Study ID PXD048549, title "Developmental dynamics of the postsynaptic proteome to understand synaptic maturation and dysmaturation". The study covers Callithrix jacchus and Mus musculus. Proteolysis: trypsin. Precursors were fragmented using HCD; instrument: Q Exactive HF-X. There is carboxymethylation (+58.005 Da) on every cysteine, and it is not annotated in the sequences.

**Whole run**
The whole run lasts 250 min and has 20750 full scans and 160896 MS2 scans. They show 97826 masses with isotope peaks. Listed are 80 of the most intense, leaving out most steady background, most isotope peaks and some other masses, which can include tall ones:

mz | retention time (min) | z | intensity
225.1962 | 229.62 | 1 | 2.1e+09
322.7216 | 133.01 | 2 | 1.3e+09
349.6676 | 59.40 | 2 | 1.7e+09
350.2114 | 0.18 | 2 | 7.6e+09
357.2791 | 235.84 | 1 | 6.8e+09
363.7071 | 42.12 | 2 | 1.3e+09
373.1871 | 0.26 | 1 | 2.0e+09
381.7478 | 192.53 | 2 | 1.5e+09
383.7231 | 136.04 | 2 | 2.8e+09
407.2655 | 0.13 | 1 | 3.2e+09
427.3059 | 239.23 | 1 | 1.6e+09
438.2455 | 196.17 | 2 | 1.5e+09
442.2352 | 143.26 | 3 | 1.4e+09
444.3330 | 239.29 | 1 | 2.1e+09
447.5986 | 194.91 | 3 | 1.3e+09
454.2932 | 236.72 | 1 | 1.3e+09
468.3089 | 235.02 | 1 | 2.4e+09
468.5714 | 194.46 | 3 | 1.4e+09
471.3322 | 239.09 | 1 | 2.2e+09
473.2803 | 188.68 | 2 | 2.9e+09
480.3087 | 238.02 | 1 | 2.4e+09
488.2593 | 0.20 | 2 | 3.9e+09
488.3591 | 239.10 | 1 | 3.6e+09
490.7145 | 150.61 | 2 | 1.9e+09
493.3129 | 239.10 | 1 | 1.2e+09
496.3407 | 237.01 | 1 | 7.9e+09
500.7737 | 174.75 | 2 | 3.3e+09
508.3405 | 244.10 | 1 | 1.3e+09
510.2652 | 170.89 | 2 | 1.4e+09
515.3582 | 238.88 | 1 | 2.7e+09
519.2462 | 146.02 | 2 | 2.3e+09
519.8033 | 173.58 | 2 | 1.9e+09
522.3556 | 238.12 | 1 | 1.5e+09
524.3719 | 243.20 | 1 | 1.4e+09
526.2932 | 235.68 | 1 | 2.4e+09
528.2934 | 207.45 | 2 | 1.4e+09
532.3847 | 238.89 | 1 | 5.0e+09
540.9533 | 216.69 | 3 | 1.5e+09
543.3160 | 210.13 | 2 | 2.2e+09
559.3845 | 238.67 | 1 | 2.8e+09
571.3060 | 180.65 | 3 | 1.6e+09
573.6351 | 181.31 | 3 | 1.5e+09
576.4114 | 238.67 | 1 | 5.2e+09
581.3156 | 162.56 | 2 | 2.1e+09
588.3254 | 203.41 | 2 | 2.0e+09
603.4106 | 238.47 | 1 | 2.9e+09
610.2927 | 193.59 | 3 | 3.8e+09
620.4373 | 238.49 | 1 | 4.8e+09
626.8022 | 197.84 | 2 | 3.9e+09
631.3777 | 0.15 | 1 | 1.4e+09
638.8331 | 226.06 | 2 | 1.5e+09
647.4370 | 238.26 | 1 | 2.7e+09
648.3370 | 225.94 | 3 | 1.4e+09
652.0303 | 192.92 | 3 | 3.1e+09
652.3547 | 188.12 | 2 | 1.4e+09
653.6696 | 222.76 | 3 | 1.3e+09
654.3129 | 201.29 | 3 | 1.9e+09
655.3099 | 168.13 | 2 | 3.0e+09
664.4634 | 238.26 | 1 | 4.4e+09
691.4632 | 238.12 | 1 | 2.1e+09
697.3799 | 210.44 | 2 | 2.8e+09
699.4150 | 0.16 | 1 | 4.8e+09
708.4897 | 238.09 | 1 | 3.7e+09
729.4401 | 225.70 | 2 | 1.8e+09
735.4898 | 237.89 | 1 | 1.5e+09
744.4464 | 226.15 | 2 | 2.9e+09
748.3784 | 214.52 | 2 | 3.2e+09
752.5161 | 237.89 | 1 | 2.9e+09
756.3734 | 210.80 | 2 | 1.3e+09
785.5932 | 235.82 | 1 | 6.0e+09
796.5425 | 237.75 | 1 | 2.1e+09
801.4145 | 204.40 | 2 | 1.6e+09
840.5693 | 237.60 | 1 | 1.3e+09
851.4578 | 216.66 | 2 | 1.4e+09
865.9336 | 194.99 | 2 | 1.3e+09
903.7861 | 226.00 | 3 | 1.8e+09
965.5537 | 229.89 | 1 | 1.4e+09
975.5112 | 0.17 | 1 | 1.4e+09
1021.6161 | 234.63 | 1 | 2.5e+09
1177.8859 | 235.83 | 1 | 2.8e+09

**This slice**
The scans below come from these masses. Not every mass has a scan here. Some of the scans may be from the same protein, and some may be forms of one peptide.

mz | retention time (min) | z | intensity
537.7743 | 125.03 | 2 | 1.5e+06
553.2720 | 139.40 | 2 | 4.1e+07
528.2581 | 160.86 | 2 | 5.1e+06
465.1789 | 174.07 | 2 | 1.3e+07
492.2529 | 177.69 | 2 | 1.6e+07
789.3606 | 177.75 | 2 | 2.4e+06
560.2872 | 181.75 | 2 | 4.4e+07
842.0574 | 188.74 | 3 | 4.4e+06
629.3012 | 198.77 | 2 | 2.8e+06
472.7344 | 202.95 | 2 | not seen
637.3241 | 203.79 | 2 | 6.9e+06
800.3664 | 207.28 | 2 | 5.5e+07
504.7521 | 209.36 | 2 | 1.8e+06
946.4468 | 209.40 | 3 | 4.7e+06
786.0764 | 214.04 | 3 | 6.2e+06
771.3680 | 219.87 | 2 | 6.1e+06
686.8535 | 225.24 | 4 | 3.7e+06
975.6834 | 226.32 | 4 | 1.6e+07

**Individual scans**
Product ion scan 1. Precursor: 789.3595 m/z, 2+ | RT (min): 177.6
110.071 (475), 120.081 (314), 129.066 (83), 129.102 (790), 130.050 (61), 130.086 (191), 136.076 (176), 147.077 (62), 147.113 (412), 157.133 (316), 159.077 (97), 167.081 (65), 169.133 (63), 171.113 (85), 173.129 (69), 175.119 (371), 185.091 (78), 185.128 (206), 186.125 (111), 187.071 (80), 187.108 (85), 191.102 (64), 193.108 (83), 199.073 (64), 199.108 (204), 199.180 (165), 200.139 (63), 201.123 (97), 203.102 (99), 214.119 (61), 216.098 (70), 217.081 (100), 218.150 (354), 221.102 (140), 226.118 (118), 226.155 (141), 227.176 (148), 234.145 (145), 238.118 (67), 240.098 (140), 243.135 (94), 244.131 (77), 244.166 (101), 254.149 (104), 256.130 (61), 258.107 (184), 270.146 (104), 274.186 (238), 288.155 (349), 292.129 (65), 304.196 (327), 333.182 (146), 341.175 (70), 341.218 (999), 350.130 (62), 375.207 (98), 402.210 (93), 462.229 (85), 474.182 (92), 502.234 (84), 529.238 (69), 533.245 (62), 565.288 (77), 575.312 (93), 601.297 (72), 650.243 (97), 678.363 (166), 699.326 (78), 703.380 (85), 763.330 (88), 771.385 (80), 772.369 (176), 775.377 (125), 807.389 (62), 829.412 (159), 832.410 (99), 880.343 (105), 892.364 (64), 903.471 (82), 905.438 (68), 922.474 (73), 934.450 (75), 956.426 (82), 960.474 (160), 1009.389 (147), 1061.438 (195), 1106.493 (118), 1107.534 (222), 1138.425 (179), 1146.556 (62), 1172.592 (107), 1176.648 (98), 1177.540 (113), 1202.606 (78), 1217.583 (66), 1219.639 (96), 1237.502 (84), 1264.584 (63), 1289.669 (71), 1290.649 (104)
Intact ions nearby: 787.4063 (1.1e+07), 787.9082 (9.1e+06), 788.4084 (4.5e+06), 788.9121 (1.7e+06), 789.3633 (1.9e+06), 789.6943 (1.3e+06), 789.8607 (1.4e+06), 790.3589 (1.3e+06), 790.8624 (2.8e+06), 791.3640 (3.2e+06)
Best hit: LLNVEEGCSADDVR
Confidence: very high
Protein: DnaJ heat shock protein family (Hsp40) member C28 (C21ORF55, B0VXG7)
Fragment assignments: 341.22 b3, 175.12 y1, 274.19 y2, 1138.43 y10, 199.18 a2, 227.18 b2, 1009.39 y9, 880.34 y8, 1237.50 y11

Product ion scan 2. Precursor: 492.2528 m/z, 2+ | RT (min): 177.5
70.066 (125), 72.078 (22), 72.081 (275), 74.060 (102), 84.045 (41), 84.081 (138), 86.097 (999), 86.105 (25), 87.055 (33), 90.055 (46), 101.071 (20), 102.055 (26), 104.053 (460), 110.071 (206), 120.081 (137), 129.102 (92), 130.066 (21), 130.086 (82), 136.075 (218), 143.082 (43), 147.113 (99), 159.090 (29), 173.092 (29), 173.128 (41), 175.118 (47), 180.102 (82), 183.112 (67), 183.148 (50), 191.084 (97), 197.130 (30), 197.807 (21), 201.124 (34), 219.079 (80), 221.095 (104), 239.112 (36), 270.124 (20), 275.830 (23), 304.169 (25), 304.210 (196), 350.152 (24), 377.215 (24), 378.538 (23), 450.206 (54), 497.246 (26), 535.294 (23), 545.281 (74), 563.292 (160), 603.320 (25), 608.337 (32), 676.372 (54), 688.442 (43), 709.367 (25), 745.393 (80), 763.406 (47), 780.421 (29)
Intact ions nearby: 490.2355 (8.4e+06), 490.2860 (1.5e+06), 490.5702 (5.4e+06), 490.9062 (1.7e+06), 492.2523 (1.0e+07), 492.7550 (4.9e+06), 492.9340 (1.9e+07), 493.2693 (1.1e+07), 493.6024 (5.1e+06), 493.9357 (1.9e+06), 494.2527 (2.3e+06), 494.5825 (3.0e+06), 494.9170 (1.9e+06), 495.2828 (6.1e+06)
Best hit: HTGPGILSMA
Confidence: high
Protein: Peptidyl-prolyl cis-trans isomerase (LOC128928516, A0A2R8MSY2) (or a close relative)
Fragment assignments: 86.10 imm. L/I, 104.05 imm. M, 110.07 imm. H, 563.29 b6, 70.07 imm. P, 221.10 y2, 74.06 imm. T, 191.08 internal-SM-CO, 219.08 internal-SM, 745.39 y8, 545.28 b6-H2O, 183.11 internal-LS-H2O, 676.37 b7, 450.21 b5, 763.41 b8, 90.06 y1, 173.13 internal-LS-CO, 239.11 b2, 201.12 internal-LS, 535.29 a6

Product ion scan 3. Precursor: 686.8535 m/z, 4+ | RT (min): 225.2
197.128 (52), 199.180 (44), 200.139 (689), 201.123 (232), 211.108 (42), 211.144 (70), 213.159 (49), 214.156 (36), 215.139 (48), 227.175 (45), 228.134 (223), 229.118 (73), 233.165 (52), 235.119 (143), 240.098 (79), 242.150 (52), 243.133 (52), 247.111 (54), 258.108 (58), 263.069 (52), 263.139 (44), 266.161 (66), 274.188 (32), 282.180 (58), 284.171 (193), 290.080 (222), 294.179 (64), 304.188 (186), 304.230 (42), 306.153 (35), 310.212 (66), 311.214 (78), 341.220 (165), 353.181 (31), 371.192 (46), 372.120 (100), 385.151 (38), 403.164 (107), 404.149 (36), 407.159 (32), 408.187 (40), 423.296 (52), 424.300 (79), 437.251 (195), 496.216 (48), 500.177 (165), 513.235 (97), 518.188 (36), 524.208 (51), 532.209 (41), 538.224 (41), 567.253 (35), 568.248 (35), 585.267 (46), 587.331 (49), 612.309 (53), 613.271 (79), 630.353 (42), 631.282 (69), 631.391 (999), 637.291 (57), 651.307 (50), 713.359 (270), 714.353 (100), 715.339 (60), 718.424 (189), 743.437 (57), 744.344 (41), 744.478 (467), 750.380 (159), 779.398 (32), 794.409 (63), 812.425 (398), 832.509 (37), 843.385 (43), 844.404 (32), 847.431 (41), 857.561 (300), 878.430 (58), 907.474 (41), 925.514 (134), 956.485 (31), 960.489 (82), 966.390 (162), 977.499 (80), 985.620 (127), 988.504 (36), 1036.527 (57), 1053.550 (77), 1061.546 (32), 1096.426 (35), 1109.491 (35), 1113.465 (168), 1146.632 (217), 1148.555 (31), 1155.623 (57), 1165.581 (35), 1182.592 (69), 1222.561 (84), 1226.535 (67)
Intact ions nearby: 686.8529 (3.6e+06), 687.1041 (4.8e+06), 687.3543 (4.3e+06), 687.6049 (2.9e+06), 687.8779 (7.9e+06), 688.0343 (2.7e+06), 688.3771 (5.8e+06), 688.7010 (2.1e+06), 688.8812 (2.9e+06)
Best hit: NLLLGDHDVPLTCIEQIVTVNDHK
Confidence: very high
Protein: Myotubularin-related protein 10 (MTMR10, A0A8J8XUQ1)
Fragment assignments: 200.14 a2, 812.43 y7, 713.36 y6, 228.13 b2, 284.17 y2, 341.22 b3, 925.51 y8, 513.24 y4, 960.49 b9-NH3, 977.50 b9, 1053.55 y9, 1182.59 y10, 310.21 internal-VPL, 266.16 y2-H2O, 794.41 y7-H2O, 878.43 b8, 1036.53 y9-NH3, 612.31 y5, 496.22 y4-NH3, 371.19 internal-IEQ, 211.11 b2-NH3, 532.21 internal-CIEQ, 404.15 internal-CIE, 1165.58 y10-NH3, 779.40 y13^2, 353.18 internal-IEQ-H2O

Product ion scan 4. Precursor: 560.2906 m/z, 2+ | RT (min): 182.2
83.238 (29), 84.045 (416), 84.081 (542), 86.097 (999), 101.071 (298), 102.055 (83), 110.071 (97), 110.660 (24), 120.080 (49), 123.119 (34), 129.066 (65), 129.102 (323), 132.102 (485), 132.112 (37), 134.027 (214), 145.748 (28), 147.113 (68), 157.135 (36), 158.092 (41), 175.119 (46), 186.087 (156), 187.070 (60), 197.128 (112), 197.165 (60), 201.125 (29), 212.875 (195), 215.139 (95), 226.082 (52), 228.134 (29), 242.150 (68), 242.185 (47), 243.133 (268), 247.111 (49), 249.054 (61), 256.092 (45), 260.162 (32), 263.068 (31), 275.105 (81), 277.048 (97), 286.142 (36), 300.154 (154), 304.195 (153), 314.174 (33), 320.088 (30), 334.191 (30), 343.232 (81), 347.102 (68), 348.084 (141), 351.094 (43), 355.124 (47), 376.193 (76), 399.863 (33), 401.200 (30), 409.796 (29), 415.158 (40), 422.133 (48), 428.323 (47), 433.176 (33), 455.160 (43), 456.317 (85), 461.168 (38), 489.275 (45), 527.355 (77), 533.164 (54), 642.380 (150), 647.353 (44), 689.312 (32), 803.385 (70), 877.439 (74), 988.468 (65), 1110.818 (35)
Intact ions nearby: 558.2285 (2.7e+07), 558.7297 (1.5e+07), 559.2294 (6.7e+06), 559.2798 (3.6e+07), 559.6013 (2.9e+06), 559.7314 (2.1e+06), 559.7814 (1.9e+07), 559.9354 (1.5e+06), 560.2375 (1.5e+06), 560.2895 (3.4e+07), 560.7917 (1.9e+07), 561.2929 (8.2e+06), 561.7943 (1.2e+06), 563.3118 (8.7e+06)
Best hit: KITIADCGQL
Confidence: very high
Protein: Peptidyl-prolyl cis-trans isomerase (LOC128928516, A0A2R8MSY2)
Fragment assignments: 86.10 imm. L/I, 84.08 imm. K-NH3, 132.10 y1, 84.05 imm. Q-NH3, 101.07 imm. Q, 243.13 y2-NH3, 300.15 y3-NH3, 642.38 b6, 348.08 internal-ADC, 456.32 b4, 343.23 b3, 527.36 b5, 803.39 b7, 242.15 y2-H2O, 347.10 internal-CGQ, 988.47 b9, 428.32 a4, 242.19 b2, 461.17 y4-NH3, 260.16 y2, 401.20 internal-TIAD

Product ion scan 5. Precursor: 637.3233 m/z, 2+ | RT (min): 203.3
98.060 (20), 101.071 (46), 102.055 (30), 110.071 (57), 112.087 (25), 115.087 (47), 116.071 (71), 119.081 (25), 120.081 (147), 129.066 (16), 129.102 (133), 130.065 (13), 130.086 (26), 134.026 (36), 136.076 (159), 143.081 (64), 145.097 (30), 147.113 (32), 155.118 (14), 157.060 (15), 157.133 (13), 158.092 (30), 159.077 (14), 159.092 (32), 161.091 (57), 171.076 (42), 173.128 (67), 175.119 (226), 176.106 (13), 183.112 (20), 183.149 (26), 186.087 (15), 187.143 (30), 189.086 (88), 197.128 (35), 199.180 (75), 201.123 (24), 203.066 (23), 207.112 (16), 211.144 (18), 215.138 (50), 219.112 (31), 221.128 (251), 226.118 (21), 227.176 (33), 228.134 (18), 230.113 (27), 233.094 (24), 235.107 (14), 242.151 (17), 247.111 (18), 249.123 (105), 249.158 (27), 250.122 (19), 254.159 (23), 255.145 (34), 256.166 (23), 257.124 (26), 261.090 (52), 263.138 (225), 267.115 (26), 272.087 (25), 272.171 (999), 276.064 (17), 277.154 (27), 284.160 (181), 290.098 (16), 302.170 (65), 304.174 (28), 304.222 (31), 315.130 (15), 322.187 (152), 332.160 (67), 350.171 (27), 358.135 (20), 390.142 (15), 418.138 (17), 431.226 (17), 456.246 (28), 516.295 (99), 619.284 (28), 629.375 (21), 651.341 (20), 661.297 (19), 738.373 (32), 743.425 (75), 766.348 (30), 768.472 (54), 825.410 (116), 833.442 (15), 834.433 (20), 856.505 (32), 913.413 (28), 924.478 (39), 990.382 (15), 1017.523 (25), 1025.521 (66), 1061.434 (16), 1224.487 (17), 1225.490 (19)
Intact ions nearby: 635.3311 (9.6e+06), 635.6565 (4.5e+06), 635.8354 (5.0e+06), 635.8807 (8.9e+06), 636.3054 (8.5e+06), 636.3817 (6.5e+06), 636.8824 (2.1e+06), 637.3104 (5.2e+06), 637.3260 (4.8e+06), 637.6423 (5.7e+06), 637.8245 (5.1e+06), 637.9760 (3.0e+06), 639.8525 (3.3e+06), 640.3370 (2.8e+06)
Best hit: TFTVSSTLDFR
Confidence: very high
Protein: Cell adhesion molecule 2 (CADM2, A0A8I3W2E5)
Fragment assignments: 221.13 a2, 175.12 y1, 284.16 internal-STL-H2O, 322.19 y2, 120.08 imm. F, 825.41 y7, 249.12 b2, 332.16 b3-H2O, 1025.52 y9, 302.17 internal-STL, 924.48 y8, 738.37 y6, 158.09 y1-NH3, 304.17 y2-H2O, 350.17 b3, 112.09 imm. R-NH3, 651.34 y5, 431.23 b4-H2O

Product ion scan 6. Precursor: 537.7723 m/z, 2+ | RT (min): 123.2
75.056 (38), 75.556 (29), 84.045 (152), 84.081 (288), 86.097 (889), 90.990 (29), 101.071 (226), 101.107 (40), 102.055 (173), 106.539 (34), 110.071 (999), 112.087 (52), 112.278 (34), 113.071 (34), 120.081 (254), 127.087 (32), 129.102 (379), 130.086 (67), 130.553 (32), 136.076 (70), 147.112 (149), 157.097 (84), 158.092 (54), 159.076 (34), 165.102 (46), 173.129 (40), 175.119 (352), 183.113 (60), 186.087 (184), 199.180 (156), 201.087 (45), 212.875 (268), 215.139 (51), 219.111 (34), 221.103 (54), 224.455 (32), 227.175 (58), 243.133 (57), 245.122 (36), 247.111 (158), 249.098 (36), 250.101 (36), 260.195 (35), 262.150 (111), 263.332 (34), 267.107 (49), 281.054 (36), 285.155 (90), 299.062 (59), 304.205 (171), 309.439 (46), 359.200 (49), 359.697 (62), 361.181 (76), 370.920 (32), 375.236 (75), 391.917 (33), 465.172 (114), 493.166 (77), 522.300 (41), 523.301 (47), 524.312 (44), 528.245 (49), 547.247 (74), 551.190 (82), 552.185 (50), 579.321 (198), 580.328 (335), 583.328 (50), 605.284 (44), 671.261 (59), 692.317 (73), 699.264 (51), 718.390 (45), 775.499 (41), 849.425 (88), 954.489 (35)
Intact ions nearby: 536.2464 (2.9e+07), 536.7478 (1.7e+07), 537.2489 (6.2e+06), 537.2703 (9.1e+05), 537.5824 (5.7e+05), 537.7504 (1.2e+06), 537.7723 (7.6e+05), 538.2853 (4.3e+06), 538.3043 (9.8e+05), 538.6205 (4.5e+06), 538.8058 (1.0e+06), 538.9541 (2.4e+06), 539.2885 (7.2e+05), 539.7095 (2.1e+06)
Best hit: unknown

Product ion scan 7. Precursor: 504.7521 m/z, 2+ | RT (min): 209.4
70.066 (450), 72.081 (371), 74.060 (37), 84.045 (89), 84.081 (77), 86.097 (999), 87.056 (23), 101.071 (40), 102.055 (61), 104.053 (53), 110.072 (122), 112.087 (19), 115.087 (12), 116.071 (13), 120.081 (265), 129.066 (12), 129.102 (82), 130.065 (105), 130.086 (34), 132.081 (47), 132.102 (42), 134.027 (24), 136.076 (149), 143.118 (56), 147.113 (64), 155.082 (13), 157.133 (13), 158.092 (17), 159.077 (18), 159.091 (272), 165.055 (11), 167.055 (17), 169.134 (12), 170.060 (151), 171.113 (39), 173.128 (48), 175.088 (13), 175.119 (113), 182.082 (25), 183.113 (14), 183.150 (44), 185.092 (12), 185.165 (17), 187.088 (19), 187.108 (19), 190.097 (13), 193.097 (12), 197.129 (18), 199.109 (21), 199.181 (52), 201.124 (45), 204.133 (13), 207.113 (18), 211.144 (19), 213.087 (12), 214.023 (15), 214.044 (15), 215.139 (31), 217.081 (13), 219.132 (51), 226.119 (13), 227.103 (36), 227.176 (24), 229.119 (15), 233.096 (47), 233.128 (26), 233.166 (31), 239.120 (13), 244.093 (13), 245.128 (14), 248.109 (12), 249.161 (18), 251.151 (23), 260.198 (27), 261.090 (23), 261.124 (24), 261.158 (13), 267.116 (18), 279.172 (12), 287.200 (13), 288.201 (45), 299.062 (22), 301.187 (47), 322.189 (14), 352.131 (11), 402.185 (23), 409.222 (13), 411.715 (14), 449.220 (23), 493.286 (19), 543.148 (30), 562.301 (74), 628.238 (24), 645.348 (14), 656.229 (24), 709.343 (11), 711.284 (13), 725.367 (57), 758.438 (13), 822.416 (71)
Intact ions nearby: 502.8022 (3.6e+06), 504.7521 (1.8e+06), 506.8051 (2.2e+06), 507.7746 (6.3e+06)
Best hit: WPYLCLR
Confidence: very high
Protein: Fibroblast growth factor receptor substrate 3 (Frs3, Q91WJ0, Mus musculus)
Fragment assignments: 86.10 imm. L/I, 70.07 imm. P, 159.09 imm. W, 136.08 imm. Y, 175.12 y1, 562.30 y4, 822.42 y6, 725.37 y5, 288.20 y2, 233.13 internal-PY-CO, 261.12 internal-PY, 449.22 y3, 112.09 imm. R-NH3, 158.09 y1-NH3, 411.72 y6^2

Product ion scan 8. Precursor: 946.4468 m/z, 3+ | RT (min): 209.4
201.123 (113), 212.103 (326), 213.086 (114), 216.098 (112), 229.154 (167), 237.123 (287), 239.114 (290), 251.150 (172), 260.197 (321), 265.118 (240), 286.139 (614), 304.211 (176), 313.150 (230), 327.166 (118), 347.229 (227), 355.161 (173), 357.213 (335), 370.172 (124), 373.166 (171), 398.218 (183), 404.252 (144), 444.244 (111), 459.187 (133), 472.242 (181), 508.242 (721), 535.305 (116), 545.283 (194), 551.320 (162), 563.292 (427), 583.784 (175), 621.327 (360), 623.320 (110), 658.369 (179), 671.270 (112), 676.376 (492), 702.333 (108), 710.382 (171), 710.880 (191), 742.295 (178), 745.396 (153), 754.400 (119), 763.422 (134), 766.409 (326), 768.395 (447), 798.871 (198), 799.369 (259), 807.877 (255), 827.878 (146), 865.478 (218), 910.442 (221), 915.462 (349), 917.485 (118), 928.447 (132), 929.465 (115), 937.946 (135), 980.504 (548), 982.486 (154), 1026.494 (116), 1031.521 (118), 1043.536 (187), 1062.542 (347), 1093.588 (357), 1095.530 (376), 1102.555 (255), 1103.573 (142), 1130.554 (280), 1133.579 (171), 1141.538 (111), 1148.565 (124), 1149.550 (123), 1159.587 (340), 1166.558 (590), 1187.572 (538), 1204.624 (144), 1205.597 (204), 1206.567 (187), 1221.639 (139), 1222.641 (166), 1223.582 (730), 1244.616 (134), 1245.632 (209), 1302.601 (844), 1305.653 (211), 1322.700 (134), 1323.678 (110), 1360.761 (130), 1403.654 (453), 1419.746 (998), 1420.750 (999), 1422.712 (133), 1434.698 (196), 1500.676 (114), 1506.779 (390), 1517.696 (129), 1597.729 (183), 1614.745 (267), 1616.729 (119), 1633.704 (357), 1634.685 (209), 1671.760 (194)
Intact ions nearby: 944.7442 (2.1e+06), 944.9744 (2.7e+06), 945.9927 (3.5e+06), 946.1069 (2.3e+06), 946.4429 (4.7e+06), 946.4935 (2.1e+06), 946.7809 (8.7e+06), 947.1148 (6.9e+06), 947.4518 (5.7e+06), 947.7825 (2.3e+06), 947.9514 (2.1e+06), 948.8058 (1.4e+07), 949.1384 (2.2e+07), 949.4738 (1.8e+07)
Compared with scan 2, the neutral mass is about 1853.83 Da heavier. Recurring here: scan 2's b2, b6 and b7.
Best hit: HTGPGILSM(+15.99)ANAGPNTN(+0.98)GSQFFICTVK
Confidence: very high
Protein: Peptidyl-prolyl cis-trans isomerase (LOC128928516, A0A2R8MSY2)
Fragment assignments: 1302.60 y11, 1223.58 b13, 508.24 y4, 1166.56 b12, 1187.57 y10, 676.38 b7, 1403.65 y12, 768.40 y6, 563.29 b6, 1095.53 b11, 621.33 y5, 915.46 y7, 1159.59 b13-CH4SO, 212.10 internal-PN, 239.11 b2, 1130.55 y9, 1614.75 y14, 799.37 y14-NH3^2, 807.88 y14^2, 1102.56 b12-CH4SO, 313.15 internal-PNT, 347.23 y3, 910.44 b9, 798.87 y14-H2O^2, 545.28 b6-H2O, 1671.76 y15, 1206.57 b13-NH3, 1597.73 y14-NH3, 658.37 b7-H2O, 583.78 b12^2, 229.15 y2-NH3, 745.40 b8-H2O, 827.88 y15-NH3^2, 1517.70 y13, 370.17 internal-GPNT, 917.49 b10-CH4SO, 1031.52 b11-CH4SO, 1026.49 y8-NH3, 1500.68 y13-NH3, 201.12 internal-LS, 216.10 internal-NT, 702.33 y12^2

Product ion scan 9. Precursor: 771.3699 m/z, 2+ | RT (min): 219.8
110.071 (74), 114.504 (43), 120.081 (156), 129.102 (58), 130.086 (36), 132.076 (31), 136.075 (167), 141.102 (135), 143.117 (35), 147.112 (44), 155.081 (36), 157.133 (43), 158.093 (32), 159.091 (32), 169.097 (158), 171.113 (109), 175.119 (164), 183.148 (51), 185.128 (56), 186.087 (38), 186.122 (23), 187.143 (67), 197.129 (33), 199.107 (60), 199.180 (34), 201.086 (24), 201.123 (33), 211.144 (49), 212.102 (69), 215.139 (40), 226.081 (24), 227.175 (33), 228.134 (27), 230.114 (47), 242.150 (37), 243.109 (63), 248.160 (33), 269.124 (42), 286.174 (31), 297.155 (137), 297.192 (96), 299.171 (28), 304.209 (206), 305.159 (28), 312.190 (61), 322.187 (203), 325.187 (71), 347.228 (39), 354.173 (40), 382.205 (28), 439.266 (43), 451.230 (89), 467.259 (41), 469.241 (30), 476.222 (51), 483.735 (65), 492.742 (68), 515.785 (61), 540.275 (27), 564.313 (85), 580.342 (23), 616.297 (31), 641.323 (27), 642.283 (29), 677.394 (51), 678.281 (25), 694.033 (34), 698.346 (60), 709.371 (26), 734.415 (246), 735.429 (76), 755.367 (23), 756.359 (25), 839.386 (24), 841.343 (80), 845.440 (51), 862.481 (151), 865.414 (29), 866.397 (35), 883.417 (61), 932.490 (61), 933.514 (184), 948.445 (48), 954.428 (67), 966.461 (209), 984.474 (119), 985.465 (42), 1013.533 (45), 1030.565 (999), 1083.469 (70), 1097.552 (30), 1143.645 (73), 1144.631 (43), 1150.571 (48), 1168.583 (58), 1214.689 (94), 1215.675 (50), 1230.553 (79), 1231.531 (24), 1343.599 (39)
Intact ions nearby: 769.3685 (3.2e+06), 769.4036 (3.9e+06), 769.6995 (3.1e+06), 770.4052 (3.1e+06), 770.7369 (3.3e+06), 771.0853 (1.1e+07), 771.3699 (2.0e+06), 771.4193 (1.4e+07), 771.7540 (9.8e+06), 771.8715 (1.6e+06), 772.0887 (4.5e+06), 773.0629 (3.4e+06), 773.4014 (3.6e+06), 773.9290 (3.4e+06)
Best hit: TPLFEIYSDWDR
Confidence: very high
Protein: Myotubularin-related protein 10 (MTMR10, A0A8J8XUQ1)
Fragment assignments: 136.08 imm. Y, 175.12 y1, 120.08 imm. F, 171.11 a2, 841.34 y6, 1083.47 y8, 954.43 y7, 312.19 b3, 199.11 b2, 476.22 y3, 159.09 imm. W, 158.09 y1-NH3, 678.28 y5

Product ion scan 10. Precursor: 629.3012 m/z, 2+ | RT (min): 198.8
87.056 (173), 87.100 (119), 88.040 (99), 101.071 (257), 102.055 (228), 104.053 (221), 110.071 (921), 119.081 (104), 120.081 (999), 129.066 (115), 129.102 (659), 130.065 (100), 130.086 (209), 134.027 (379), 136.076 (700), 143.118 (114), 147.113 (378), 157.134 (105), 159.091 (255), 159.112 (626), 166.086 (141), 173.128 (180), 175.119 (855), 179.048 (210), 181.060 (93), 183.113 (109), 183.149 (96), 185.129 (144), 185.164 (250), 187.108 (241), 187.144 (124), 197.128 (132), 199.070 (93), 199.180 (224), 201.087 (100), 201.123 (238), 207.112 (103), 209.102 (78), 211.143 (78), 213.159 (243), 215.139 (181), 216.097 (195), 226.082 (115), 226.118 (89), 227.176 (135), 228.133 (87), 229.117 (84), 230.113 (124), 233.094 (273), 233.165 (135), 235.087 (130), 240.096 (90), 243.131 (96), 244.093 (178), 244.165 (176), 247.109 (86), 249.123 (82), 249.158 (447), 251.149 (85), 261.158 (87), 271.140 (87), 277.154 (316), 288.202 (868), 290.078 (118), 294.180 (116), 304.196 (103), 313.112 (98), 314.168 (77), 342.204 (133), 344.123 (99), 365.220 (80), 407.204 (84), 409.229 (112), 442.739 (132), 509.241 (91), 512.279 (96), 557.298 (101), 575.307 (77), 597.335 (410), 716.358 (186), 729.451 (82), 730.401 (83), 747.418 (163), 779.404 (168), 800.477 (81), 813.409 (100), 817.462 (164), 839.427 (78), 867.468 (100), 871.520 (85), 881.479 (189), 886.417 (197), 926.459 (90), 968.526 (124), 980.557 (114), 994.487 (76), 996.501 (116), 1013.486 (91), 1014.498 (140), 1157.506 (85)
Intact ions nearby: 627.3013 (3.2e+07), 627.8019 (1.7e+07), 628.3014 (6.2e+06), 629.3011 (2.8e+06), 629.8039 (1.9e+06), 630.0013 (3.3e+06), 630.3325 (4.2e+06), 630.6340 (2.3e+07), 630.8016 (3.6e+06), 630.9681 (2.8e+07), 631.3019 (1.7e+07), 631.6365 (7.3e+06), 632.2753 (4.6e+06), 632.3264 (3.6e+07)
Best hit: CQTGQGIFAFK
Confidence: very high
Protein: Fibroblast growth factor receptor substrate 3 (Frs3, Q91WJ0, Mus musculus) (or a close relative)
Fragment assignments: 120.08 imm. F, 129.10 y1-H2O, 134.03 a1, 147.11 y1, 277.15 y2-NH3, 101.07 imm. Q, 130.09 y1-NH3, 968.53 y9, 290.08 b2, 294.18 y2, 867.47 y8, 512.28 y4, 365.22 y3

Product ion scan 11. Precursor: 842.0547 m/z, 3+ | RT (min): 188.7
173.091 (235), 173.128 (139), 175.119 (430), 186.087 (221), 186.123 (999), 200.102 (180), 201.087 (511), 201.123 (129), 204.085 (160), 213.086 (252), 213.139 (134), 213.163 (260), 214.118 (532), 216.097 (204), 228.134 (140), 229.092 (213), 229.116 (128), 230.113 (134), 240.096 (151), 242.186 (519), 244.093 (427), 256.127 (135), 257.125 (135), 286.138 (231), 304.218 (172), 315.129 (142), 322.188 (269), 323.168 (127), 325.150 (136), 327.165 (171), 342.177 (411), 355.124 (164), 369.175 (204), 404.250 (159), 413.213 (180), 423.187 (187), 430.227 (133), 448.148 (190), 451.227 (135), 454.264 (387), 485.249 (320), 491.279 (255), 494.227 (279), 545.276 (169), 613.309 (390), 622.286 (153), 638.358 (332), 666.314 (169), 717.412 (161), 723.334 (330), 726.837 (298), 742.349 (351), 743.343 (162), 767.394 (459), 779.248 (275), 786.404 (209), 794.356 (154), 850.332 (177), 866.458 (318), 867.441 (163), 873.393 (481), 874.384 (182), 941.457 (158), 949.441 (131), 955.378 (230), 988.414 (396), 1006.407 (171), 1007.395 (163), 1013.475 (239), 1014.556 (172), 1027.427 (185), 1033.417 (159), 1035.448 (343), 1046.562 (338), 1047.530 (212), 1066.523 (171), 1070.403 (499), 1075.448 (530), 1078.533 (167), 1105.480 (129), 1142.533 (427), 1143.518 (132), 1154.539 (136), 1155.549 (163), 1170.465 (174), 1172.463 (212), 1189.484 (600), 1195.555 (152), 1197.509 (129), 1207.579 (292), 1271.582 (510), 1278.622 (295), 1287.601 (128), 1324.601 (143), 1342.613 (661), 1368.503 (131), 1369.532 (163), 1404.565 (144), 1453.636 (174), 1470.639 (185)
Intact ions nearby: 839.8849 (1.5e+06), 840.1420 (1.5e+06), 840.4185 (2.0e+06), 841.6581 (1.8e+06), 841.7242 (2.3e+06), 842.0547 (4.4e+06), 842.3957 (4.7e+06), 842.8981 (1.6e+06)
Best hit: LKPDPPQQTN(+0.98)SQNSDMEQYFR
Confidence: low
Runners-up: LKPDPPQQTNSQNSDMEQYFR at M+1 (very low); LKPDPPQQ(+0.98)TNSQNSDMEQYFR (very low); LKPDPPQ(+0.98)QTNSQNSDMEQYFR (very low)
A deamidated peptide is hard to tell from a heavier isotope of the unmodified one.
Protein: Myotubularin-related protein 10 (MTMR10, A0A8J8XUQ1)
Fragment assignments (best match): 1189.48 y9, 1075.45 y8, 242.19 b2, 873.39 y6, 175.12 y1, 988.41 y7, 613.31 y4, 454.26 b4, 742.35 y5, 485.25 y3, 1207.58 b11, 322.19 y2, 1172.46 y9-NH3, 448.15 internal-NSDM, 1027.43 y17-NH3^2, 1404.57 y11, 451.23 internal-PPQQ, 1197.51 y20-NH3^2, 323.17 internal-PPQ

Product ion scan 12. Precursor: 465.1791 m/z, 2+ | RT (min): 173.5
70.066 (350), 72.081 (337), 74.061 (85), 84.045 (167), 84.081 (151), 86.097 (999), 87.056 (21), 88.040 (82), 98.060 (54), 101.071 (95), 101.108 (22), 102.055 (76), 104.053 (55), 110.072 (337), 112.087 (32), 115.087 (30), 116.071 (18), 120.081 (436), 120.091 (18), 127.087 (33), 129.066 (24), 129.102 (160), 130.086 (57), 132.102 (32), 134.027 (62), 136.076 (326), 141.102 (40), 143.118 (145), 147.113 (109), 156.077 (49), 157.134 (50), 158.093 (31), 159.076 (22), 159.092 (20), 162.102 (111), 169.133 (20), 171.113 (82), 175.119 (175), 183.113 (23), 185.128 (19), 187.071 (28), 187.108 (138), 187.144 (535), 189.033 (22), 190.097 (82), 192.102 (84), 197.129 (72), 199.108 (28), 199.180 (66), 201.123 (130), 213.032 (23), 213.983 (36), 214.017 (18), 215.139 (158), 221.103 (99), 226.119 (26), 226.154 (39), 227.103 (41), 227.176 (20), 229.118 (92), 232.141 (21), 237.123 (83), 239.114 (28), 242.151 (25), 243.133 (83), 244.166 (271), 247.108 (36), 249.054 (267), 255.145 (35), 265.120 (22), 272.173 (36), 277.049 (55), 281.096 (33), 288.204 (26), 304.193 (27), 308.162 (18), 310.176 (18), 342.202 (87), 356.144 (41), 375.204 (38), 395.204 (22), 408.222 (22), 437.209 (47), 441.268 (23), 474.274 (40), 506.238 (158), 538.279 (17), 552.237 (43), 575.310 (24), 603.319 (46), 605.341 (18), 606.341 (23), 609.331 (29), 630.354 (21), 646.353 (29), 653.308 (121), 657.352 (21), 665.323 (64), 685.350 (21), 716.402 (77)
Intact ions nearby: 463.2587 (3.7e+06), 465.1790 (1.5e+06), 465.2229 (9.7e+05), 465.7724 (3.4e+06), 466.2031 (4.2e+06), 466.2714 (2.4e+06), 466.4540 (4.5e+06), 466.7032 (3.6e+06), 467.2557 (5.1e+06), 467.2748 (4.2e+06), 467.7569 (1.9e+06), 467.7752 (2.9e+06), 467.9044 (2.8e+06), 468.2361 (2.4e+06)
Best hit: DCFGCLR
Confidence: high
Protein: Barrier-to-autointegration factor (BANF1, U3DBV0)
Fragment assignments: 86.10 imm. L/I, 120.08 imm. F, 249.05 a2, 175.12 y1, 506.24 y4, 653.31 y5, 88.04 a1, 277.05 b2, 112.09 imm. R-NH3, 158.09 y1-NH3, 288.20 y2
Further peaks fit a co-eluting peptide: TLIEVMPK, charge 2, m/z 465.77; its peaks: 147.11 y1, 215.14 b2, 244.17 y2, 375.20 y3, 474.27 y4, 603.32 y5, 716.40 y6

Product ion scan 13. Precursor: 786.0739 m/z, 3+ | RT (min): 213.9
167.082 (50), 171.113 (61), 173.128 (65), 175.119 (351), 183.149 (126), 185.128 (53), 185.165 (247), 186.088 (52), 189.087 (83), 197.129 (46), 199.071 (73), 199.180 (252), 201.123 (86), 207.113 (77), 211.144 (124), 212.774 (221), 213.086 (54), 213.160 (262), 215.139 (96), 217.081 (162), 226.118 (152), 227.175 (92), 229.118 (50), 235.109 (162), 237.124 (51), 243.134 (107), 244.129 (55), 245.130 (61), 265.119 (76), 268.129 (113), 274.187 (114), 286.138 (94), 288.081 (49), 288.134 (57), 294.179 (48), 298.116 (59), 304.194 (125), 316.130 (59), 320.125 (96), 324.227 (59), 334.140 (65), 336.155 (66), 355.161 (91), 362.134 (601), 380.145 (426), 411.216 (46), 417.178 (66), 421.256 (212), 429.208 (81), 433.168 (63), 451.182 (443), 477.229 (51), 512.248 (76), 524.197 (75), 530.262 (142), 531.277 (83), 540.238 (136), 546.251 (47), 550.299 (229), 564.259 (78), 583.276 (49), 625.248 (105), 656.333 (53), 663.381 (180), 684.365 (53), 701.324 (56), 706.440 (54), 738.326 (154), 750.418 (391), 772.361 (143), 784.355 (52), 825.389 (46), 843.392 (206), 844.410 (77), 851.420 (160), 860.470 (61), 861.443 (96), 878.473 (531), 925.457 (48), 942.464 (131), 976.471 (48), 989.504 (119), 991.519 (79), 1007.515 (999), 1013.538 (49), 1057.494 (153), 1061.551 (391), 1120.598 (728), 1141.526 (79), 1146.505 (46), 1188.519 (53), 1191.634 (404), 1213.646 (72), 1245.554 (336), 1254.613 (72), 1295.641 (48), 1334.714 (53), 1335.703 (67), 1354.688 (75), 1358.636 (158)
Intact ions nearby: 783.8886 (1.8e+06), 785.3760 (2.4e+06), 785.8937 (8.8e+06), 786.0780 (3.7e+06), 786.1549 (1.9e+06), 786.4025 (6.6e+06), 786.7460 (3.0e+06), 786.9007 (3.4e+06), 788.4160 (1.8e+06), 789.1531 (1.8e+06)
Best hit: IIPSTPFPQEGQPLILTCESK
Confidence: high
Protein: Cell adhesion molecule 2 (CADM2, A0A8I3W2E5)
Fragment assignments: 1061.55 y9, 199.18 a2, 851.42 y7, 1358.64 y12-NH3, 738.33 y6, 625.25 y5, 227.18 b2, 531.28 y9^2, 524.20 y4, 324.23 b3, 1295.64 b12

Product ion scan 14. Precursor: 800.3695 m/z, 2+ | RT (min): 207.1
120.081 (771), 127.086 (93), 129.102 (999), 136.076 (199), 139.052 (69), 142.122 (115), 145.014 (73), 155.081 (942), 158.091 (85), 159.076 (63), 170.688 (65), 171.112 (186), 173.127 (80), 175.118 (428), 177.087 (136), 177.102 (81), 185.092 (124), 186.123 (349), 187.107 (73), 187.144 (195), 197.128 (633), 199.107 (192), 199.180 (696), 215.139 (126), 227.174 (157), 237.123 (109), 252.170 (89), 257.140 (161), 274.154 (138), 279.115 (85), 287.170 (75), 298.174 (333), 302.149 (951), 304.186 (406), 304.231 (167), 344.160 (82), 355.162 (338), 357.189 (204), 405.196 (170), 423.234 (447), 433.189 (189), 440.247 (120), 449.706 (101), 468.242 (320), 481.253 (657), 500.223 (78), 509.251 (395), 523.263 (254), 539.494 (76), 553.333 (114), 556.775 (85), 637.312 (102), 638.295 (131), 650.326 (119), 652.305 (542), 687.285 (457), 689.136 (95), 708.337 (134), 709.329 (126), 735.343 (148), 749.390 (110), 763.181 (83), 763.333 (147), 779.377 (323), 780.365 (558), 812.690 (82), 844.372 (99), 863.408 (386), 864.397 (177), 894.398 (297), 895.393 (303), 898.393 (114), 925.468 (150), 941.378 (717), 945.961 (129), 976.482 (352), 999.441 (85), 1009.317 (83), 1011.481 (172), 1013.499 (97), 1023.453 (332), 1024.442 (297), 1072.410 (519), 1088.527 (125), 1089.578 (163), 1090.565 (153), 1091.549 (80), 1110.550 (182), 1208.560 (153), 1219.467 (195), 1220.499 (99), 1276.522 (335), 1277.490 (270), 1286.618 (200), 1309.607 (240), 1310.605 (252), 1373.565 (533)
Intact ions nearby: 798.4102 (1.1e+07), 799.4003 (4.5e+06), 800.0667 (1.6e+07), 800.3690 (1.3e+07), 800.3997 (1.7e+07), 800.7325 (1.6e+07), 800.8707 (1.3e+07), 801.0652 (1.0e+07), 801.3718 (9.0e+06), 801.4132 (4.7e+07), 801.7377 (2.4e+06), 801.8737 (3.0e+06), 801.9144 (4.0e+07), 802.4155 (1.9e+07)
Best hit: IIPGFMCQGGDFTR
Confidence: very high
Protein: Peptidyl-prolyl cis-trans isomerase (LOC128928516, A0A2R8MSY2)
Fragment assignments: 302.15 internal-PGF, 120.08 imm. F, 941.38 y8, 199.18 a2, 780.37 y7, 652.31 y6, 1373.57 y12, 1072.41 y9, 687.29 y12^2, 423.23 y3, 175.12 y1, 1276.52 y11, 433.19 internal-PGFM, 227.17 b2, 763.33 y7-NH3, 158.09 y1-NH3

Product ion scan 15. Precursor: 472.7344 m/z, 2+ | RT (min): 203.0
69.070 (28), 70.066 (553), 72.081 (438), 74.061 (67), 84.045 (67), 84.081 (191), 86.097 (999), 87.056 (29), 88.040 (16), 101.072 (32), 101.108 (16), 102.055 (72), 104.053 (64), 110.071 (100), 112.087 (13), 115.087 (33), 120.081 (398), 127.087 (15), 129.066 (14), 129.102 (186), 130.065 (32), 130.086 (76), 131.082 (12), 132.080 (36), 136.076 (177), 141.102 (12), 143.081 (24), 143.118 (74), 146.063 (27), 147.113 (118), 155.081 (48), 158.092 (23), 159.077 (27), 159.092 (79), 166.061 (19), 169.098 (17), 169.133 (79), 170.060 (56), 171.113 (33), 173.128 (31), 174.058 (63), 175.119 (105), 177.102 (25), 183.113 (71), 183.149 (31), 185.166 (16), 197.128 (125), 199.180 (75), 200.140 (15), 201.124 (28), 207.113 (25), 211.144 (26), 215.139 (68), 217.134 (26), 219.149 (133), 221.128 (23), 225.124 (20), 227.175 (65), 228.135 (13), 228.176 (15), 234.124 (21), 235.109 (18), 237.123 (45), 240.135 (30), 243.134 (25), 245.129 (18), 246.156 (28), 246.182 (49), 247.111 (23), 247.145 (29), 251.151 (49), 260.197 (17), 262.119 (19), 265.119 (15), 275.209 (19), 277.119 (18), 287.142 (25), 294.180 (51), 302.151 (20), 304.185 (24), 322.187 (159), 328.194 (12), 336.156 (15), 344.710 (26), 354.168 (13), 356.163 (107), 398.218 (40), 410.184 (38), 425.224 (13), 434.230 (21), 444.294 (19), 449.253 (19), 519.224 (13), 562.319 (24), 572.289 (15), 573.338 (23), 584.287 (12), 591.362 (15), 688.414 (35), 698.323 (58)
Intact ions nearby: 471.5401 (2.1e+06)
Best hit: VFNFDFR
Confidence: high
Protein: Fibroblast growth factor receptor substrate 3 (Frs3, Q91WJ0, Mus musculus)
Fragment assignments: 72.08 imm. V, 120.08 imm. F, 322.19 y2, 219.15 a2, 175.12 y1, 698.32 y5, 247.15 b2, 87.06 imm. N, 158.09 y1-NH3, 88.04 imm. D, 112.09 imm. R-NH3, 584.29 y4

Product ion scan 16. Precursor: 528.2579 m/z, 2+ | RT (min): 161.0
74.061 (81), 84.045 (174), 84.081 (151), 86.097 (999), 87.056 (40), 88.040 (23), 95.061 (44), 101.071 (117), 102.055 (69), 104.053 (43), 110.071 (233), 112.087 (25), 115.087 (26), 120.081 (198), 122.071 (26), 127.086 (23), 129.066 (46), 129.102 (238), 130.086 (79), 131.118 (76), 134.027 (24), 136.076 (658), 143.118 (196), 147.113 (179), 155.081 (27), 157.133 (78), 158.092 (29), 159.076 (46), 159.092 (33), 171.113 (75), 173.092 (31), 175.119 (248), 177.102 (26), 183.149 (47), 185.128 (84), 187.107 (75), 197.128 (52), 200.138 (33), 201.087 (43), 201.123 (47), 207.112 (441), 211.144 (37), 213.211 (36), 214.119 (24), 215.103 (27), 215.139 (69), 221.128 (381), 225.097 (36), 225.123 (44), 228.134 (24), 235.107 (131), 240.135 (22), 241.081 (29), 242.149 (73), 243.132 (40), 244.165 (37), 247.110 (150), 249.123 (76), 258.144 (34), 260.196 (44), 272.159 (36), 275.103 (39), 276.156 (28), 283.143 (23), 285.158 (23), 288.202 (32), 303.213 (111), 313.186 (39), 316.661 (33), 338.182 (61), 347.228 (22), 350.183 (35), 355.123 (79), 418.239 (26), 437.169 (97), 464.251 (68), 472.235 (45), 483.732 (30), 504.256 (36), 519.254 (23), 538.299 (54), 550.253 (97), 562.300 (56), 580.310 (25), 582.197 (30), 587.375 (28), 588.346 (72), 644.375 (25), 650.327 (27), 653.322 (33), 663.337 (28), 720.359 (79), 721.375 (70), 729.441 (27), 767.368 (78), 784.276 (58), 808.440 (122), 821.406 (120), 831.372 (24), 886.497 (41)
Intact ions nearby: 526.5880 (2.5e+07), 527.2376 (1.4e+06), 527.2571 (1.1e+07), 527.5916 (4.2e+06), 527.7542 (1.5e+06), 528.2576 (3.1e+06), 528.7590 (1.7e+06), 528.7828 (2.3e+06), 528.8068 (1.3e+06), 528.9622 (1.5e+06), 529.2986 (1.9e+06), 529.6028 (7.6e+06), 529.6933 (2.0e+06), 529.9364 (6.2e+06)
Best hit: AYTGILCEK
Confidence: high
Protein: Netrin-G1 (Ntng1, Q8R4G0, Mus musculus)
Fragment assignments: 86.10 imm. L/I, 136.08 imm. Y, 207.11 a2, 129.10 y1-H2O, 147.11 y1, 84.05 imm. E-H2O, 84.08 imm. K-NH3, 235.11 b2, 821.41 y7, 550.25 y4, 437.17 y3, 74.06 imm. T, 130.09 y1-NH3, 720.36 y6, 102.06 imm. E, 272.16 internal-TGI, 258.14 y2-H2O, 483.73 y8-H2O^2, 276.16 y2, 663.34 y5, 519.25 precursor-H2O^2

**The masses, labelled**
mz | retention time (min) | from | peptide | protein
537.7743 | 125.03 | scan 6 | unlabelled | -
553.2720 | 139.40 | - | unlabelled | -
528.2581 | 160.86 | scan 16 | AYTGILCEK | Ntng1
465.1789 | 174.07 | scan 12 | DCFGCLR | BANF1
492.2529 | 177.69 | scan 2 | HTGPGILSMA | Peptidyl-prolyl cis-trans isomerase (A0A2R8MSY2) (or a close relative)
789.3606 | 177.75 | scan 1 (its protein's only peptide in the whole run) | LLNVEEGCSADDVR | C21ORF55 (rests on one peptide)
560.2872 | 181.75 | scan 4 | KITIADCGQL | Peptidyl-prolyl cis-trans isomerase (A0A2R8MSY2)
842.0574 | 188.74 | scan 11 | LKPDPPQQTN(+0.98)SQNSDMEQYFR (uncertain) | MTMR10
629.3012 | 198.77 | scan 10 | CQTGQGIFAFK | Frs3 (or a close relative)
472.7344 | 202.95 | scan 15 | VFNFDFR | Frs3
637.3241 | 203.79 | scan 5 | TFTVSSTLDFR | CADM2
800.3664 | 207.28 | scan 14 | IIPGFMCQGGDFTR | Peptidyl-prolyl cis-trans isomerase (A0A2R8MSY2)
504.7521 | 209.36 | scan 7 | WPYLCLR | Frs3
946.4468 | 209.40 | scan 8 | HTGPGILSM(+15.99)ANAGPNTN(+0.98)GSQFFICTVK | Peptidyl-prolyl cis-trans isomerase (A0A2R8MSY2)
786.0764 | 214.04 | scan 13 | IIPSTPFPQEGQPLILTCESK | CADM2
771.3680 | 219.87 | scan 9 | TPLFEIYSDWDR | MTMR10
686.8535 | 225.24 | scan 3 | NLLLGDHDVPLTCIEQIVTVNDHK | MTMR10
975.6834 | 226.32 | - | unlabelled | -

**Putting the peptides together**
- Scans 2, 4, 8 and 14: 4 peptides of Peptidyl-prolyl cis-trans isomerase (LOC128928516, A0A2R8MSY2). These scans cover residues 56-69, 92-118 and 155-164 of its 164 residues. 1 of the peptides could also come from a close relative.
- Scans 3, 9 and 11: 3 peptides of Myotubularin-related protein 10 (MTMR10, A0A8J8XUQ1). These scans cover residues 92-115, 222-233 and 616-636 of its 779 residues.
- Scans 5 and 13: 2 peptides of Cell adhesion molecule 2 (CADM2, A0A8I3W2E5). These scans cover residues 234-244 and 284-304 of its 448 residues.
- Scans 7, 10 and 15: 3 peptides of Fibroblast growth factor receptor substrate 3 (Frs3, Q91WJ0, Mus musculus). These scans cover residues 57-63, 80-90 and 399-405 of its 492 residues. 1 of the peptides could also come from a close relative.